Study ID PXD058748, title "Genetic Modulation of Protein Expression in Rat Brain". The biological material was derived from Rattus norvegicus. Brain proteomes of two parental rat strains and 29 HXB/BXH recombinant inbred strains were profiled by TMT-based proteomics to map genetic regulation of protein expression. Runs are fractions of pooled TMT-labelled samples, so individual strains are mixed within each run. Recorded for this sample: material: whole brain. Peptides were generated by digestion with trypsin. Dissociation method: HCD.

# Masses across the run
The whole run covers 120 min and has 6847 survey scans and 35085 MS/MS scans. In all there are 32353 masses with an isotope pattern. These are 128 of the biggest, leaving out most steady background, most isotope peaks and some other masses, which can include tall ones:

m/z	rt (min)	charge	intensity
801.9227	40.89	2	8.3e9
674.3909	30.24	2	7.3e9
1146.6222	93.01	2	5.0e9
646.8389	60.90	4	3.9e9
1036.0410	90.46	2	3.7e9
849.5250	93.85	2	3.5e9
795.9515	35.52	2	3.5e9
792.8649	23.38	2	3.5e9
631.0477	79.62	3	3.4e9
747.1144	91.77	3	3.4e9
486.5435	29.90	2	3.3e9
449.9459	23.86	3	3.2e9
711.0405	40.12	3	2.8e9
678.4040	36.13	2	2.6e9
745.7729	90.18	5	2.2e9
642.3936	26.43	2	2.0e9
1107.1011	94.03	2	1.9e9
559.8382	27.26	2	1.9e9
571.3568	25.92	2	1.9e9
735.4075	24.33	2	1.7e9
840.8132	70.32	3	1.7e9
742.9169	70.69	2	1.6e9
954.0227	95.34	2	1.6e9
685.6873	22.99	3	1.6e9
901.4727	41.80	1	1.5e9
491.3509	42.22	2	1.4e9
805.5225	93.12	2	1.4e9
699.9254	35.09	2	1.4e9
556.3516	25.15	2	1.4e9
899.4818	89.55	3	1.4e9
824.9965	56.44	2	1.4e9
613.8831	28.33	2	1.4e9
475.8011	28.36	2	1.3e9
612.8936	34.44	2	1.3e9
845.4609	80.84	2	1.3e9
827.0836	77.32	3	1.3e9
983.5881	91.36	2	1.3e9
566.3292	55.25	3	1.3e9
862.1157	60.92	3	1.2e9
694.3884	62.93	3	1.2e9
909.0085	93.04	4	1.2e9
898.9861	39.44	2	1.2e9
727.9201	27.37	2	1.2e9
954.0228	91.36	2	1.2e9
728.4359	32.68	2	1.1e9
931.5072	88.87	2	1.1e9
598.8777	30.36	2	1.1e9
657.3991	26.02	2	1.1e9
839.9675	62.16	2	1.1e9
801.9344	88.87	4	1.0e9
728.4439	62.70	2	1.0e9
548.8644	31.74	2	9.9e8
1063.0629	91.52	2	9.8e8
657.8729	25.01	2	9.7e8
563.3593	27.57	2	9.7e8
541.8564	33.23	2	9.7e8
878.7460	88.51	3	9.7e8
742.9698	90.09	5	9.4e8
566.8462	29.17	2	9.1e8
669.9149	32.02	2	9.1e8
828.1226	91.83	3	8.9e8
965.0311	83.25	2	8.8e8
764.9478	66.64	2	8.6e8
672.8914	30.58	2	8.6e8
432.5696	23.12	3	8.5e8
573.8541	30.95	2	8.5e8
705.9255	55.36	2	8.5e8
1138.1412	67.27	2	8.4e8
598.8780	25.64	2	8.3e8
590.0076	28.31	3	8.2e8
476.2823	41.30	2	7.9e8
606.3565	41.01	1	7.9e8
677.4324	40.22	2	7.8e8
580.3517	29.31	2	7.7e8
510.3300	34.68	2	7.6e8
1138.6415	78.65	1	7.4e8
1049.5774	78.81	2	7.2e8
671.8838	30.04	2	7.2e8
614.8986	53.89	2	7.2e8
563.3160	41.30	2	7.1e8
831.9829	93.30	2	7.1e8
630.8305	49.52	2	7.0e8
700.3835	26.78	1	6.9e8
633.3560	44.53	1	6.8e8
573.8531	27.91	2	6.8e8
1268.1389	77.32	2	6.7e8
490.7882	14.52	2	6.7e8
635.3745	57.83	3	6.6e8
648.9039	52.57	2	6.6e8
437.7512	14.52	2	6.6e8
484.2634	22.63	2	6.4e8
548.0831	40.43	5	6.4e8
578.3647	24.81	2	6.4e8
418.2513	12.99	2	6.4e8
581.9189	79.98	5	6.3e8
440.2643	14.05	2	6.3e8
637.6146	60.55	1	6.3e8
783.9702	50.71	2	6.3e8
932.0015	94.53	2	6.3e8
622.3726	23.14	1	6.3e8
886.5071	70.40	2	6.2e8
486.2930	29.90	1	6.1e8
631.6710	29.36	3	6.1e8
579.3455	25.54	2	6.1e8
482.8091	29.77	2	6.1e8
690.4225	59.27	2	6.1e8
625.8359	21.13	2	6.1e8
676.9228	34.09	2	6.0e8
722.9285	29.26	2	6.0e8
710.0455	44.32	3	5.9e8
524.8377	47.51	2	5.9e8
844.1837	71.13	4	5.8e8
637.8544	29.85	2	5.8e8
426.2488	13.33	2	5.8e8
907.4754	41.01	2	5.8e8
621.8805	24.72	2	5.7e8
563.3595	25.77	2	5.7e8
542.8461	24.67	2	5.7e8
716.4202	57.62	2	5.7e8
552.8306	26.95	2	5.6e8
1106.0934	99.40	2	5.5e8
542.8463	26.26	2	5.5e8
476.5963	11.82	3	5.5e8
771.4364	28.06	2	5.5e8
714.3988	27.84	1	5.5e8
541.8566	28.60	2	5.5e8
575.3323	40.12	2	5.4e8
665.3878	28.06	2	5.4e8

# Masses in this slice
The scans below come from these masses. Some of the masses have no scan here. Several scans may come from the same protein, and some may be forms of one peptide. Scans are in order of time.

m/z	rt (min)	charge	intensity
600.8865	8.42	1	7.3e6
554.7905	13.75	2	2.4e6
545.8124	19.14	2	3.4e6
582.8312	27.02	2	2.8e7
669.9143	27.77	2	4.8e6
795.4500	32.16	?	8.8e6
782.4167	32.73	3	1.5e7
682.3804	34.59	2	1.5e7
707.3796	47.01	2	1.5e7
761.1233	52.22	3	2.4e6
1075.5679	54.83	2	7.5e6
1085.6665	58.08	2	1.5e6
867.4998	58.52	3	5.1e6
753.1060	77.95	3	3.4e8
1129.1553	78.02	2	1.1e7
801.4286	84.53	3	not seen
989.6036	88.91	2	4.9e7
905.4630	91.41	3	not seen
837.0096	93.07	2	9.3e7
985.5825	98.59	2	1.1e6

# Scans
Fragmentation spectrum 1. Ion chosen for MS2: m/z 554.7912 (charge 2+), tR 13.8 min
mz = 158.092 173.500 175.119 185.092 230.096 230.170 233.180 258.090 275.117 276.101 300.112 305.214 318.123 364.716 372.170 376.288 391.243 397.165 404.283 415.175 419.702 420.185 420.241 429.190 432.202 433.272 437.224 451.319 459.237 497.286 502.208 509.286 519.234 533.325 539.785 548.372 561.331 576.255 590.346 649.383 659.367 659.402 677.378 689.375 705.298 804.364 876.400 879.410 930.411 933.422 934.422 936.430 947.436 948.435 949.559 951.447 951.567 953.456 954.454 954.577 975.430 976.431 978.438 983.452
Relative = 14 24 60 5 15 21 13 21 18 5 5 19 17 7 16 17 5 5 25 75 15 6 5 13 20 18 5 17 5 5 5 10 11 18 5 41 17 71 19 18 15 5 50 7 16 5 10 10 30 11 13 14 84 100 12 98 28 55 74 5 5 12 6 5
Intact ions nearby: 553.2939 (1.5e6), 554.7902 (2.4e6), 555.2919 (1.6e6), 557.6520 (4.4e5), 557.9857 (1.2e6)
Sequences that fit:
1. [TMTpro]-VEGSPC[Carbamidomethyl]R (0.85)
2. another sequence or form (0.15)
Source protein: Apical junction component 1 homolog (Ajm1, D3ZTF0)
Ion assignments:
158.092: y(1)-NH3
175.119: y(1)
305.214: intact tag
318.123: y(2)-NH3
376.288: a(1)
404.283: b(1)
415.175: y(3)-NH3
432.202: y(3)
502.208: y(4)-NH3
519.234: y(4)
533.325: b(2)
576.255: y(5)
590.346: b(3)
649.383: a(4)
659.367: b(4)-H2O
677.378: b(4)
705.298: y(6)

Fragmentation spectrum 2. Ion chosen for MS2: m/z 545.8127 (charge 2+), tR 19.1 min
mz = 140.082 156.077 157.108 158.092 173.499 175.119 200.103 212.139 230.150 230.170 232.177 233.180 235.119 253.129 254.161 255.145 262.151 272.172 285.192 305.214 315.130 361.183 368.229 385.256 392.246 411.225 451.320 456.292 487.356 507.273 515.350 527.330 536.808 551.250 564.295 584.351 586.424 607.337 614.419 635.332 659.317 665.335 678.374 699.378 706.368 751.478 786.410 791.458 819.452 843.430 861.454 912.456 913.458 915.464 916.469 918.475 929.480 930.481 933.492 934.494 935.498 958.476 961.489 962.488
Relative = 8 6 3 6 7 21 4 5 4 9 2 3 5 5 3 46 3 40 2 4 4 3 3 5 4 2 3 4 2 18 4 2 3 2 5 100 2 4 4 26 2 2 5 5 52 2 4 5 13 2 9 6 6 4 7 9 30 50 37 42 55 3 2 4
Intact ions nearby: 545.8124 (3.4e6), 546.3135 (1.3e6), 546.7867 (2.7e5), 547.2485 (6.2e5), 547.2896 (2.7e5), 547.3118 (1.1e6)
Sequences that fit:
1. [TMTpro]-SDGAAIPR (0.99)
Source protein: SLIT-ROBO Rho GTPase activating protein 3 (Srgap3, A0A8I6GHT9)
Ion assignments:
157.108: y(1)-H2O
158.092: y(1)-NH3
175.119: y(1)
200.103: int GAA
254.161: y(2)-H2O
255.145: y(2)-NH3
272.172: y(2)
305.214: intact tag
315.130: int DGAA
368.229: y(3)-NH3
385.256: y(3)
392.246: b(1)
456.292: y(4)
507.273: b(2)
527.330: y(5)
536.808: parent-H2O++
564.295: b(3)
584.351: y(6)
607.337: a(4)
635.332: b(4)
678.374: a(5)
699.378: y(7)
706.368: b(5)
791.458: a(6)
819.452: b(6)

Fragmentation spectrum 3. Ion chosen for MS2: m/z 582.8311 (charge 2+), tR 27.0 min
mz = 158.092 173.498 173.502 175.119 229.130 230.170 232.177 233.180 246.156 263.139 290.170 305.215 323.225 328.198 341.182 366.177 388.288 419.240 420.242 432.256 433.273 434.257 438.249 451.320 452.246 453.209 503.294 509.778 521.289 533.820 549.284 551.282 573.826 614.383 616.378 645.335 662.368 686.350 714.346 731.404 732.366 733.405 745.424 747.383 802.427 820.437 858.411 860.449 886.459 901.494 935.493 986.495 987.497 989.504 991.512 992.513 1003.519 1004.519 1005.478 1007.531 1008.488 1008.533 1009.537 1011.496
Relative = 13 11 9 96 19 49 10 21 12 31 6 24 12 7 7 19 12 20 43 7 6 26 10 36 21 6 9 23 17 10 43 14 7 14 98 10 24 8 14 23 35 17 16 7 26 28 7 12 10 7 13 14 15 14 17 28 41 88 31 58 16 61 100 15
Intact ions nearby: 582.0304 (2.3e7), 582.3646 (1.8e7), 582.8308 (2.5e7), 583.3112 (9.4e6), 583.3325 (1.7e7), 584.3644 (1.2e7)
Sequences that fit:
1. [TMTpro]-EDIASVAR (0.99)
Source protein: Dihydroorotate dehydrogenase (quinone), mitochondrial (Dhodh, Q63707)
Ion assignments:
158.092: y(1)-NH3
175.119: y(1)
229.130: y(2)-NH3
246.156: y(2)
305.215: intact tag
328.198: y(3)-NH3
432.256: y(4)
434.257: b(1)
503.294: y(5)
521.289: a(2)
549.284: b(2)
573.826: parent-H2O++
616.378: y(6)
662.368: b(3)
731.404: y(7)
733.405: b(4)
802.427: b(5)-H2O
820.437: b(5)
901.494: b(6)-H2O

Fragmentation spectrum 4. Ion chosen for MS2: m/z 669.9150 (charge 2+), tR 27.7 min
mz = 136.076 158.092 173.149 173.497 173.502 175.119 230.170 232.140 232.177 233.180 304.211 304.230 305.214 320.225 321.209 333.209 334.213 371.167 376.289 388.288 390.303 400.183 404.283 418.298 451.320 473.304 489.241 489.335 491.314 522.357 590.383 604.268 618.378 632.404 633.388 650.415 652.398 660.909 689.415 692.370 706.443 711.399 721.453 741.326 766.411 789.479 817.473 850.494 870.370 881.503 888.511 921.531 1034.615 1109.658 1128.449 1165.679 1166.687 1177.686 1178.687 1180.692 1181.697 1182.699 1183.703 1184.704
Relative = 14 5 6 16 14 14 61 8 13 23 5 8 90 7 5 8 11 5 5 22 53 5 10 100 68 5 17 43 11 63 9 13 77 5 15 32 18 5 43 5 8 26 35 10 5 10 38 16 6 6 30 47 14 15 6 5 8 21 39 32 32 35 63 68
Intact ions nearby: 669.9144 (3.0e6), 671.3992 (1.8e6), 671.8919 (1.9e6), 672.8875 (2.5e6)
Sequences that fit:
1. [TMTpro]-IAEAQAK[TMTpro] (0.99)
Source protein: Arginine and glutamate-rich protein 1 (Arglu1, Q5BJT0)
Ion assignments:
305.214: intact tag
390.303: a(1)
400.183: int AEAQ
418.298: b(1)
451.320: y(1)
489.335: b(2)
522.357: y(2)
590.383: a(3)
618.378: b(3)
632.404: y(3)-H2O
633.388: y(3)-NH3
650.415: y(3)
660.909: parent-H2O++
689.415: b(4)
721.453: y(4)
789.479: a(5)
817.473: b(5)
850.494: y(5)
888.511: b(6)
921.531: y(6)

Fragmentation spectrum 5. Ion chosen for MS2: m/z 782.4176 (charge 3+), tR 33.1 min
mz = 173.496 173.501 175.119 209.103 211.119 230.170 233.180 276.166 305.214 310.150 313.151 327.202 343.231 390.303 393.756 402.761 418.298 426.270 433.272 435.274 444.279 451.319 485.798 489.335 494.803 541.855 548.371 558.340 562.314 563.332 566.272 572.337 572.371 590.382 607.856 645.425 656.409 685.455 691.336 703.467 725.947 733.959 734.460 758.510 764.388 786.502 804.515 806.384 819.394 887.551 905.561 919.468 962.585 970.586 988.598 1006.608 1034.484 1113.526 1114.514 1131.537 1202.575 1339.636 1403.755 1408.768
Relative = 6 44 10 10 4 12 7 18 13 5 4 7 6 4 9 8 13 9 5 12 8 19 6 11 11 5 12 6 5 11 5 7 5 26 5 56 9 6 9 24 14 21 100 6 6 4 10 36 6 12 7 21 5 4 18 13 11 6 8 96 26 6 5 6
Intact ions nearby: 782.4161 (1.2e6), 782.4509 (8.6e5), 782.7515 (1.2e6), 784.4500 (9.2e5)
Sequences that fit:
1. [TMTpro]-IATITTTHAPSQQGTQETR (0.99)
Source protein: Membrane-associated guanylate kinase, WW and PDZ domain-containing protein 1 (Magi1, Q4L1J4)
Ion assignments:
175.119: y(1)
209.103: int HA
276.166: y(2)
305.214: intact tag
310.150: int THA
313.151: int PSQ
390.303: a(1)
418.298: b(1)
489.335: b(2)
563.332: b(8)-H2O++
566.272: y(10)++
572.337: b(8)++
572.371: b(3)-H2O
590.382: b(3)
607.856: b(9)++
685.455: b(4)-H2O
691.336: y(6)
703.467: b(4)
786.502: b(5)-H2O
804.515: b(5)
819.394: y(7)
887.551: b(6)-H2O
905.561: b(6)
988.598: b(7)-H2O
1006.608: b(7)
1034.484: y(9)
1113.526: y(10)-H2O
1114.514: y(10)-NH3
1131.537: y(10)
1202.575: y(11)
1339.636: y(12)

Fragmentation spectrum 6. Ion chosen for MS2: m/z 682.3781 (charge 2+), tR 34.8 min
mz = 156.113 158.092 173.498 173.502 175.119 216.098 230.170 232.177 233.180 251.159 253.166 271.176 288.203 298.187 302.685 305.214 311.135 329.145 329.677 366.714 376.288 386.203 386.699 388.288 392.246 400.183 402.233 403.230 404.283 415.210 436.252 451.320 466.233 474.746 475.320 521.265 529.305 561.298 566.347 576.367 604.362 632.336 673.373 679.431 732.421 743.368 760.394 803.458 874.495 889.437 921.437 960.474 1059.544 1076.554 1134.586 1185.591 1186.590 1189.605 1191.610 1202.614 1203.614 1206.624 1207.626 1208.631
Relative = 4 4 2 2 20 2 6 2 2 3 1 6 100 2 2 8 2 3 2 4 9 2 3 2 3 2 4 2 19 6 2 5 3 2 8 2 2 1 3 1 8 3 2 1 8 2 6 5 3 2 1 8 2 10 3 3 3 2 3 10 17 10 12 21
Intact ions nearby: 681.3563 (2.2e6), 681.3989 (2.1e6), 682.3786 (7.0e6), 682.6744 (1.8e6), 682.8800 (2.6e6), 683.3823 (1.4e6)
Sequences that fit:
1. [TMTpro]-VAEQAASDLR (0.99)
Source protein: Myosin heavy chain 14 (Myh14, A0A8I6A9A3)
Ion assignments:
158.092: y(1)-NH3
175.119: y(1)
271.176: y(2)-NH3
288.203: y(2)
305.214: intact tag
311.135: int AEQ-H2O
329.145: int AEQ
376.288: a(1)
386.203: y(3)-NH3
400.183: int AEQA
403.230: y(3)
404.283: b(1)
475.320: b(2)
561.298: y(5)
576.367: a(3)
604.362: b(3)
632.336: y(6)
673.373: parent-H2O++
732.421: b(4)
743.368: y(7)-NH3
760.394: y(7)
803.458: b(5)
874.495: b(6)
889.437: y(8)
960.474: y(9)
1076.554: b(8)

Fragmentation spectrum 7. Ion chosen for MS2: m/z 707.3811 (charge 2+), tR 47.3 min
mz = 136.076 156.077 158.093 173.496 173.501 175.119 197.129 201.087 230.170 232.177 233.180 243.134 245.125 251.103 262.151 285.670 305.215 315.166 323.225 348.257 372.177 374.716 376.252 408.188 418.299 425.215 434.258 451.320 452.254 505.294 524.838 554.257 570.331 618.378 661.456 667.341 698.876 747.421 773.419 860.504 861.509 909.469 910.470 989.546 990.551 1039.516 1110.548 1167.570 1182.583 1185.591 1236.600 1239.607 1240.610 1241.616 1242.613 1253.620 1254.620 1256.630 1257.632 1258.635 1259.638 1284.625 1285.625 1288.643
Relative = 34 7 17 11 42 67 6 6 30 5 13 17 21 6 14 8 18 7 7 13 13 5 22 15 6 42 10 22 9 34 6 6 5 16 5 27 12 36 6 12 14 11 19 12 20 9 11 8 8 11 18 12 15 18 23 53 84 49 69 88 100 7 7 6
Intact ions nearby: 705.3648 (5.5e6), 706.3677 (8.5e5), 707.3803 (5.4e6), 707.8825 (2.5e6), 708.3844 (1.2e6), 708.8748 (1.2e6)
Sequences that fit:
1. [TMTpro]-AEIELEYSR (0.99)
Source protein: SLIT-ROBO Rho GTPase activating protein 3 (Srgap3, A0A8I6GHT9)
Ion assignments:
136.076: immonium Y
158.093: y(1)-NH3
175.119: y(1)
245.125: y(2)-NH3
262.151: y(2)
305.215: intact tag
348.257: a(1)
372.177: int EIE
376.252: b(1)
408.188: y(3)-NH3
425.215: y(3)
505.294: b(2)
554.257: y(4)
618.378: b(3)
667.341: y(5)
747.421: b(4)
860.504: b(5)
909.469: y(7)
989.546: b(6)

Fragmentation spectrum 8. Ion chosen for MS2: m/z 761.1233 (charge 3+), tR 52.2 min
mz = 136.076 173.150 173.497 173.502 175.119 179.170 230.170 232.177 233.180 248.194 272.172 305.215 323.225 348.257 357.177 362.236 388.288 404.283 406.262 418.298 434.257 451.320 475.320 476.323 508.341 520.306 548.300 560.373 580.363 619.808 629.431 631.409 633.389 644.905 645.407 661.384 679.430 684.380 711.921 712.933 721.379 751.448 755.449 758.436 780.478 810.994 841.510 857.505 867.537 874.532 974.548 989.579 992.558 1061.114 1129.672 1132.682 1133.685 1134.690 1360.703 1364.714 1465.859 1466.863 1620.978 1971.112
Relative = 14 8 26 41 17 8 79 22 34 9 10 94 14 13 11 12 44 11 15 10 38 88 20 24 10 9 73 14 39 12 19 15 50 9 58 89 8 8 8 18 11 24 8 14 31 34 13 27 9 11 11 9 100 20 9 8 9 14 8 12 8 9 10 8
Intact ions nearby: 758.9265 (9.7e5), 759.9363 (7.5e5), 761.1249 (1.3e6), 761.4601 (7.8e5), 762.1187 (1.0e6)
Sequences that fit:
1. [TMTpro]-ENLPVK[TMTpro]PDTVEK[TMTpro] (0.99)
Source protein: DENN domain containing 6A (Dennd6a, D4A544)
Ion assignments:
305.215: intact tag
406.262: a(1)
434.257: b(1)
451.320: y(1)
520.306: a(2)
548.300: b(2)
580.363: y(2)
629.431: int PVK[TMTpro]
633.389: a(3)
645.407: b(6)++
661.384: b(3)
679.430: y(3)
712.933: y(7)++
751.448: b(8)++
755.449: parent-NH3+++
758.436: b(4)
780.478: y(4)
810.994: y(9)++
841.510: int PVK[TMTpro]PD
857.505: b(5)
867.537: y(10)++
974.548: y(6)-H2O
992.558: y(6)
1620.978: y(9)

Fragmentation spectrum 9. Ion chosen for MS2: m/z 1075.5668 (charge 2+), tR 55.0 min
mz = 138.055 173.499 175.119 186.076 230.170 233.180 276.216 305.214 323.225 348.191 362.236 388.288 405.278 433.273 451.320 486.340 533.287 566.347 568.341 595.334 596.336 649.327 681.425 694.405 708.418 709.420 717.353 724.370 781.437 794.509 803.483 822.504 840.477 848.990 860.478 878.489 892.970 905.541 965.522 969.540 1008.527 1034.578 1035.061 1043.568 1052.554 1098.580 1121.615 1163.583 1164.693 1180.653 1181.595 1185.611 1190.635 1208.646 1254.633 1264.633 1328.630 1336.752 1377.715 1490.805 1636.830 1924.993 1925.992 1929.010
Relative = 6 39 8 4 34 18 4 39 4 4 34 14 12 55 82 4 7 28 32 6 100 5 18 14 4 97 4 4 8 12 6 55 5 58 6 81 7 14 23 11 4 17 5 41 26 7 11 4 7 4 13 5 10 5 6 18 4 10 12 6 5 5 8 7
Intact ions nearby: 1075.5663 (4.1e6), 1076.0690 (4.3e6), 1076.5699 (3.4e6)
Sequences that fit:
1. [TMTpro]-GAYLLM[Oxidation]ESSPSQDK[TMTpro] (0.99)
Source protein: Monoglyceride lipase (Mgll, Q8R431)
Ion assignments:
305.214: intact tag
348.191: int AYL
362.236: b(1)
405.278: a(2)
433.273: b(2)
451.320: y(1)
566.347: y(2)
568.341: a(3)
596.336: b(3)
681.425: a(4)
694.405: y(3)
709.420: b(4)
781.437: y(4)
794.509: a(5)
822.504: b(5)
860.478: y(5)-H2O
878.489: y(5)
905.541: b(6)-CH4SO
965.522: y(6)
969.540: b(6)
1034.578: b(7)-CH4SO
1043.568: parent-CH4SO++
1052.554: y(7)
1098.580: b(7)
1121.615: b(8)-CH4SO
1163.583: y(8)-H2O
1181.595: y(8)
1185.611: b(8)
1208.646: b(9)-CH4SO
1254.633: b(9)-H2O
1264.633: y(9)-CH4SO
1328.630: y(9)
1377.715: y(10)-CH4SO
1490.805: y(11)-CH4SO

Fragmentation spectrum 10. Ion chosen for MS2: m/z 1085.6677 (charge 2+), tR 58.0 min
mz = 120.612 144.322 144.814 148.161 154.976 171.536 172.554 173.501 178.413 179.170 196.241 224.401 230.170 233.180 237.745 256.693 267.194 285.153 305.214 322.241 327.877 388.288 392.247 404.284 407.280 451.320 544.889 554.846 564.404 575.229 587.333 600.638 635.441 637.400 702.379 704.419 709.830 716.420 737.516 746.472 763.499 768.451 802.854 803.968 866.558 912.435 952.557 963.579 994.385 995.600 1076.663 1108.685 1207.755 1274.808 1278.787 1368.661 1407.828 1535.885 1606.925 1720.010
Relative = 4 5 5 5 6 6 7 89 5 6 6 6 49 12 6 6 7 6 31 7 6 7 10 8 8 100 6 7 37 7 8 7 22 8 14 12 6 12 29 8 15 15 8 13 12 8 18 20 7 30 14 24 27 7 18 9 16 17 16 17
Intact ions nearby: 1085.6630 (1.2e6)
Sequences that fit:
1. [TMTpro]-K[TMTpro]EELVAEQAIK[TMTpro] (0.85)
2. [TMTpro]-K[TMTpro]EELVAEQALK[TMTpro] (0.15)
The I/L forms fit the peaks equally well.
Source protein: eIF5-mimic protein 2 (Bzw1, Q6P7P5) (or a close relative)
Ion assignments (best match):
305.214: intact tag
451.320: y(1)
564.404: y(2)
635.441: y(3)
704.419: b(7)++
737.516: b(1)
746.472: y(4)-NH3
763.499: y(4)
768.451: b(8)++
803.968: b(9)++
866.558: b(2)
963.579: y(6)
995.600: b(3)
1076.663: parent-H2O++
1108.685: b(4)
1207.755: b(5)
1278.787: b(6)
1407.828: b(7)
1535.885: b(8)
1606.925: b(9)
1720.010: b(10)

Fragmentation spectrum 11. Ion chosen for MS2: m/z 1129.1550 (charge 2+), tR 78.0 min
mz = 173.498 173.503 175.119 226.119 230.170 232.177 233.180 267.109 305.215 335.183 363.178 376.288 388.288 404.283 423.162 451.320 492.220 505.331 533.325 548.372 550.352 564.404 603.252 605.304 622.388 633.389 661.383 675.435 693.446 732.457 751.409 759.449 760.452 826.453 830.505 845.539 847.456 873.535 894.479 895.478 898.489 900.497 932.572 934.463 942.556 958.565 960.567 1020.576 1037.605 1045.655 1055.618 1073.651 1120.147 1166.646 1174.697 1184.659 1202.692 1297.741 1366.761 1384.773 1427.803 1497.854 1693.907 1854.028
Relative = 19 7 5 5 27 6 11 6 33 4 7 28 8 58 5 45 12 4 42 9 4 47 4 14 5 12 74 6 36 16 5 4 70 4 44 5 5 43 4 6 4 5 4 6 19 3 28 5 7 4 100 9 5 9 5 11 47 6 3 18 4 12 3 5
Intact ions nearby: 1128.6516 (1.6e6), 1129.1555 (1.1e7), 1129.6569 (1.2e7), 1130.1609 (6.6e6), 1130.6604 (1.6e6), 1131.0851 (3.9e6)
Sequences that fit:
1. [TMTpro]-VEQVLSLEPQHELK[TMTpro] (0.99)
Source protein: Vesicle-associated membrane protein-associated protein B (Vapb, Q9Z269)
Ion assignments:
226.119: int PQ
267.109: int HE
305.215: intact tag
363.178: int PQH
376.288: a(1)
404.283: b(1)
451.320: y(1)
492.220: int EPQH
505.331: a(2)
533.325: b(2)
564.404: y(2)
605.304: int PQHEL
633.389: a(3)
661.383: b(3)
675.435: y(3)-H2O
693.446: y(3)
732.457: a(4)
760.452: b(4)
830.505: y(4)
845.539: a(5)
847.456: b(12)++
873.535: b(5)
895.478: b(13)-NH3++
932.572: a(6)
942.556: b(6)-H2O
958.565: y(5)
960.567: b(6)
1037.605: y(6)-H2O
1045.655: a(7)
1055.618: y(6)
1073.651: b(7)
1120.147: parent-H2O++
1166.646: y(7)-H2O
1174.697: a(8)
1184.659: y(7)
1202.692: b(8)
1297.741: y(8)
1366.761: y(9)-H2O
1384.773: y(9)
1427.803: b(10)
1497.854: y(10)
1693.907: b(12)
1854.028: y(13)

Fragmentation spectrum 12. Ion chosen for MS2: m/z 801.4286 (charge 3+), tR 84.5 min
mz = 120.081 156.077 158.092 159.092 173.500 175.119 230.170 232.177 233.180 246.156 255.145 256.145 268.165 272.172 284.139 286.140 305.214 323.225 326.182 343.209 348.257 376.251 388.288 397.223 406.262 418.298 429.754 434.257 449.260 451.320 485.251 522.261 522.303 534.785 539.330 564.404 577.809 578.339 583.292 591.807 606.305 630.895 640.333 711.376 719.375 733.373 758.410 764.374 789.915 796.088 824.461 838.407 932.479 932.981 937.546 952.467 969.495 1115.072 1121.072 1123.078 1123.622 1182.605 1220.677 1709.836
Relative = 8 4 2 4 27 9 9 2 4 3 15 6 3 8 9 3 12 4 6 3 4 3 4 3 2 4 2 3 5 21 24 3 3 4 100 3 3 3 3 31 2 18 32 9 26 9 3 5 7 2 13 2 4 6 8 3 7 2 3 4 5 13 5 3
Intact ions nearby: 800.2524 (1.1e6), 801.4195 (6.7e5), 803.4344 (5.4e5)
Sequences that fit:
1. [TMTpro]-TRYEDVNPWLLGDPVAPR (0.99)
Source protein: Multiple inositol polyphosphate phosphatase 1 (Minpp1, O35217)
Ion assignments:
158.092: y(1)-NH3
159.092: immonium W
175.119: y(1)
255.145: y(2)-NH3
256.145: int PW-CO
268.165: int PVA
272.172: y(2)
284.139: int PW
286.140: int LGD
305.214: intact tag
326.182: y(3)-NH3
343.209: y(3)
397.223: int PWL
406.262: b(1)
485.251: b(5)++
522.303: y(5)-NH3
534.785: b(6)++
539.330: y(5)
583.292: b(7)-NH3++
591.807: b(7)++
640.333: b(8)++
711.376: y(7)
733.373: b(9)++
789.915: b(10)++
824.461: y(8)
932.479: b(13)++
932.981: b(13)++ 13C
937.546: y(9)
952.467: b(5)-NH3
969.495: b(5)
1123.622: y(10)
1182.605: b(7)
1220.677: y(11)

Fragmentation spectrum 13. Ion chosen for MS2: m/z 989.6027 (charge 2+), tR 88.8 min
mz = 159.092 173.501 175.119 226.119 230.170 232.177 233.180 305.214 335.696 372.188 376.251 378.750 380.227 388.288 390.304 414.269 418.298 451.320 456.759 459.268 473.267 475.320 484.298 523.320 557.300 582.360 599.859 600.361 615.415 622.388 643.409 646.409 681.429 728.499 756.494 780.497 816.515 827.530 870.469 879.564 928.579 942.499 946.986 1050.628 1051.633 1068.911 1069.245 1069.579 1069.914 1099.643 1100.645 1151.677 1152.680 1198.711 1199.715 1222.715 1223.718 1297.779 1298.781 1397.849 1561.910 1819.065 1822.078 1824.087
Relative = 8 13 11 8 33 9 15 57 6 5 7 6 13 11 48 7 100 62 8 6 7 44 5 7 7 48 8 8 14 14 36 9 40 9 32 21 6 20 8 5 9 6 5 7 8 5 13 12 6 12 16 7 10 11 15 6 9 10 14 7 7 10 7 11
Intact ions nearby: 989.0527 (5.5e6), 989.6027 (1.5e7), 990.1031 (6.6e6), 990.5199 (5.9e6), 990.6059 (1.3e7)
Sequences that fit:
1. [TMTpro]-LGPALATGNVVVMK[TMTpro] (0.99)
Source protein: Aldehyde dehydrogenase, mitochondrial (Aldh2, P11884)
Ion assignments:
226.119: int GPA
305.214: intact tag
372.188: int TGNV
390.304: a(1)
418.298: b(1)
451.320: y(1)
475.320: b(2)
582.360: y(2)
615.415: a(4)
643.409: b(4)
681.429: y(3)
728.499: a(5)
756.494: b(5)
780.497: y(4)
827.530: b(6)
879.564: y(5)
928.579: b(7)
1050.628: y(7)
1051.633: y(7) 13C
1099.643: b(9)
1100.645: b(9) 13C
1151.677: y(8)
1198.711: b(10)
1199.715: b(10) 13C
1222.715: y(9)
1297.779: b(11)
1298.781: b(11) 13C

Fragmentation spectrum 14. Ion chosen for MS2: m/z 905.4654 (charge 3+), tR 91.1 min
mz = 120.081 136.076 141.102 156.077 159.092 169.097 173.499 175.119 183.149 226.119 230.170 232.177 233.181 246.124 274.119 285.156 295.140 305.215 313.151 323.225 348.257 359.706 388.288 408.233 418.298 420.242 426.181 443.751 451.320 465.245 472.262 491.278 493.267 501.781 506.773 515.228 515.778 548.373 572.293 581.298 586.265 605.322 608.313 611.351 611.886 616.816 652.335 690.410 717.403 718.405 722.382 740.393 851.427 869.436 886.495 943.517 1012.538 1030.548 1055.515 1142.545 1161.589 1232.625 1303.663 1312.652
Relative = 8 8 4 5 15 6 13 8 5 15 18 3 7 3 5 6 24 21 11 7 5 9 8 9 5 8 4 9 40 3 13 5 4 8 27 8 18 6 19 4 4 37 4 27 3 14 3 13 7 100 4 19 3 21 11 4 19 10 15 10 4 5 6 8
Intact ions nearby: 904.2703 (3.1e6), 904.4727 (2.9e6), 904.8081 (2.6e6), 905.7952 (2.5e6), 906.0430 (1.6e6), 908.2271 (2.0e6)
Sequences that fit:
1. [TMTpro]-DANLPAGSMAAVGLSWEEC[Carbamidomethyl]K[TMTpro] (0.99)
Source protein: Fatty acid synthase (Fasn, P12785)
Ion assignments:
141.102: int PA-CO
159.092: immonium W
169.097: int PA
226.119: int PAG
246.124: int SW-CO
274.119: int SW
305.215: intact tag
313.151: int PAGS
420.242: b(1)
451.320: y(1)
491.278: b(2)
515.228: int PAGSMA
605.322: b(3)
611.351: y(2)
690.410: a(4)
718.405: b(4)
722.382: y(3)-H2O
740.393: y(3)
851.427: y(4)-H2O
869.436: y(4)
886.495: b(6)
943.517: b(7)
1012.538: b(8)-H2O
1030.548: b(8)
1055.515: y(5)
1142.545: y(6)
1161.589: b(9)
1232.625: b(10)
1303.663: b(11)
1312.652: y(8)

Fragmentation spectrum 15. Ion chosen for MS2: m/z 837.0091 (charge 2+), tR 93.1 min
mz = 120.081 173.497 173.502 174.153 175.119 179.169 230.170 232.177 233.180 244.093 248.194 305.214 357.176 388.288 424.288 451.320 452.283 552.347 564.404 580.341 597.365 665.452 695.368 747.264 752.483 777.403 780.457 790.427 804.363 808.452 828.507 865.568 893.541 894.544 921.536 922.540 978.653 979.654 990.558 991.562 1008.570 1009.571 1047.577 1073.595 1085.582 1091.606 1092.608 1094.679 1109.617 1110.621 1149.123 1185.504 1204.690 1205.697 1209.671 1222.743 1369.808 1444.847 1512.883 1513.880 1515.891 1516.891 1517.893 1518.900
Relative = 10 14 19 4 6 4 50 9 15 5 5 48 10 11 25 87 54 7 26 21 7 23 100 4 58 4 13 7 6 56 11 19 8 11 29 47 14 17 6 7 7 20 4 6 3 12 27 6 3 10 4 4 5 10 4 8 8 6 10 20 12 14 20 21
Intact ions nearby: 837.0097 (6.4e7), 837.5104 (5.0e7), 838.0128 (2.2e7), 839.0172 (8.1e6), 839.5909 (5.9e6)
Sequences that fit:
1. [TMTpro]-FQDLISTIK[TMTpro] (0.99)
Source protein: SLIT-ROBO Rho GTPase activating protein 3 (Srgap3, A0A8I6GHT9)
Ion assignments:
120.081: immonium F
244.093: int QD
305.214: intact tag
357.176: int QDL
424.288: a(1)
451.320: y(1)
452.283: b(1)
552.347: a(2)
564.404: y(2)
580.341: b(2)
665.452: y(3)
695.368: b(3)
752.483: y(4)
780.457: a(4)
808.452: b(4)
865.568: y(5)
893.541: a(5)
921.536: b(5)
978.653: y(6)
979.654: y(6) 13C
990.558: b(6)-H2O
1008.570: b(6)
1091.606: b(7)-H2O
1109.617: b(7)
1204.690: b(8)-H2O

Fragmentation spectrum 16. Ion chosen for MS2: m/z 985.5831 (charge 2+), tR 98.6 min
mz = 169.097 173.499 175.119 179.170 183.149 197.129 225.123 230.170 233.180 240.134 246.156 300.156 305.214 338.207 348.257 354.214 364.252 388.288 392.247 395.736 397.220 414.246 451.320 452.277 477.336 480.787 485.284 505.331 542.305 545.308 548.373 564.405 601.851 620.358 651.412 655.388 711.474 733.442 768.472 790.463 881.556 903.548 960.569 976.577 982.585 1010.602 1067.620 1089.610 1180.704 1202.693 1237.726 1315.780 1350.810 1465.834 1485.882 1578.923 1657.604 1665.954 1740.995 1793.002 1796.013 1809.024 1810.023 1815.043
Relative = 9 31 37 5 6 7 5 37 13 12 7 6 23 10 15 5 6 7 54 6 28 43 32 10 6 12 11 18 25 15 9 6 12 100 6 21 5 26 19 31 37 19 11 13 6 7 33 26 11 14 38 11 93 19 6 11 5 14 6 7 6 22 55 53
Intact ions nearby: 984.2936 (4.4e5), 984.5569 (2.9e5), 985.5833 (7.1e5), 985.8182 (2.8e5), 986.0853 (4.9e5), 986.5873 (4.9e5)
Sequences that fit:
1. [TMTpro]-SLDLGLGELLLGAPAAR (0.99)
Source protein: Transmembrane protein 200B (Tmem200b, A0A8I6AB26)
Ion assignments:
169.097: int AP
175.119: y(1)
240.134: int APA
246.156: y(2)
300.156: int LGE
305.214: intact tag
364.252: a(1)
392.247: b(1)
397.220: y(4)-NH3
414.246: y(4)
477.336: a(2)
485.284: y(5)
505.331: b(2)
542.305: y(6)
620.358: b(3)
655.388: y(7)
733.442: b(4)
768.472: y(8)
790.463: b(5)
881.556: y(9)
903.548: b(6)
960.569: b(7)
976.577: parent-H2O++
1010.602: y(10)
1067.620: y(11)
1089.610: b(8)
1180.704: y(12)
1202.693: b(9)
1237.726: y(13)
1315.780: b(10)
1350.810: y(14)
1465.834: y(15)
1485.882: b(12)
1578.923: y(16)

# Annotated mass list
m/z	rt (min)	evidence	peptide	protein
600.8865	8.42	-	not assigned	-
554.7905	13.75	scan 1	[TMTpro]-VEGSPC[Carbamidomethyl]R	Ajm1
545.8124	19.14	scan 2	[TMTpro]-SDGAAIPR	Srgap3
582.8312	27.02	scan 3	[TMTpro]-EDIASVAR	Dhodh
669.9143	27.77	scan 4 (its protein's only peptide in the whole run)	[TMTpro]-IAEAQAK[TMTpro]	Arglu1 (rests on one peptide)
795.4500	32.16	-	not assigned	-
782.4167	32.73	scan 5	[TMTpro]-IATITTTHAPSQQGTQETR	Magi1
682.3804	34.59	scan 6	[TMTpro]-VAEQAASDLR	Myh14
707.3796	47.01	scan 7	[TMTpro]-AEIELEYSR	Srgap3
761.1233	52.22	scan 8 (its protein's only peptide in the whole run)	[TMTpro]-ENLPVK[TMTpro]PDTVEK[TMTpro]	Dennd6a (rests on one peptide)
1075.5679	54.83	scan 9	[TMTpro]-GAYLLM[Oxidation]ESSPSQDK[TMTpro]	Mgll
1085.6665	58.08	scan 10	[TMTpro]-K[TMTpro]EELVAEQAIK[TMTpro]	Bzw1 (or a close relative)
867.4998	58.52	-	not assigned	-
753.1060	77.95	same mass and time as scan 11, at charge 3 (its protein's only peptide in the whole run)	[TMTpro]-VEQVLSLEPQHELK[TMTpro]	Vapb (rests on one peptide)
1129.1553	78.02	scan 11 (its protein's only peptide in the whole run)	[TMTpro]-VEQVLSLEPQHELK[TMTpro]	Vapb (rests on one peptide)
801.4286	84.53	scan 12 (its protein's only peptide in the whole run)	[TMTpro]-TRYEDVNPWLLGDPVAPR	Minpp1 (rests on one peptide)
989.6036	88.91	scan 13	[TMTpro]-LGPALATGNVVVMK[TMTpro]	Aldh2
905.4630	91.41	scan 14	[TMTpro]-DANLPAGSMAAVGLSWEEC[Carbamidomethyl]K[TMTpro]	Fasn
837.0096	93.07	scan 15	[TMTpro]-FQDLISTIK[TMTpro]	Srgap3
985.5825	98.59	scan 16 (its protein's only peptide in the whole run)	[TMTpro]-SLDLGLGELLLGAPAAR	Tmem200b (rests on one peptide)

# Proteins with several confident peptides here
- Scans 2, 7 and 15: 3 peptides of SLIT-ROBO Rho GTPase activating protein 3 (Srgap3, A0A8I6GHT9). These scans cover residues 57-65, 602-610 and 863-870 of its 1104 residues.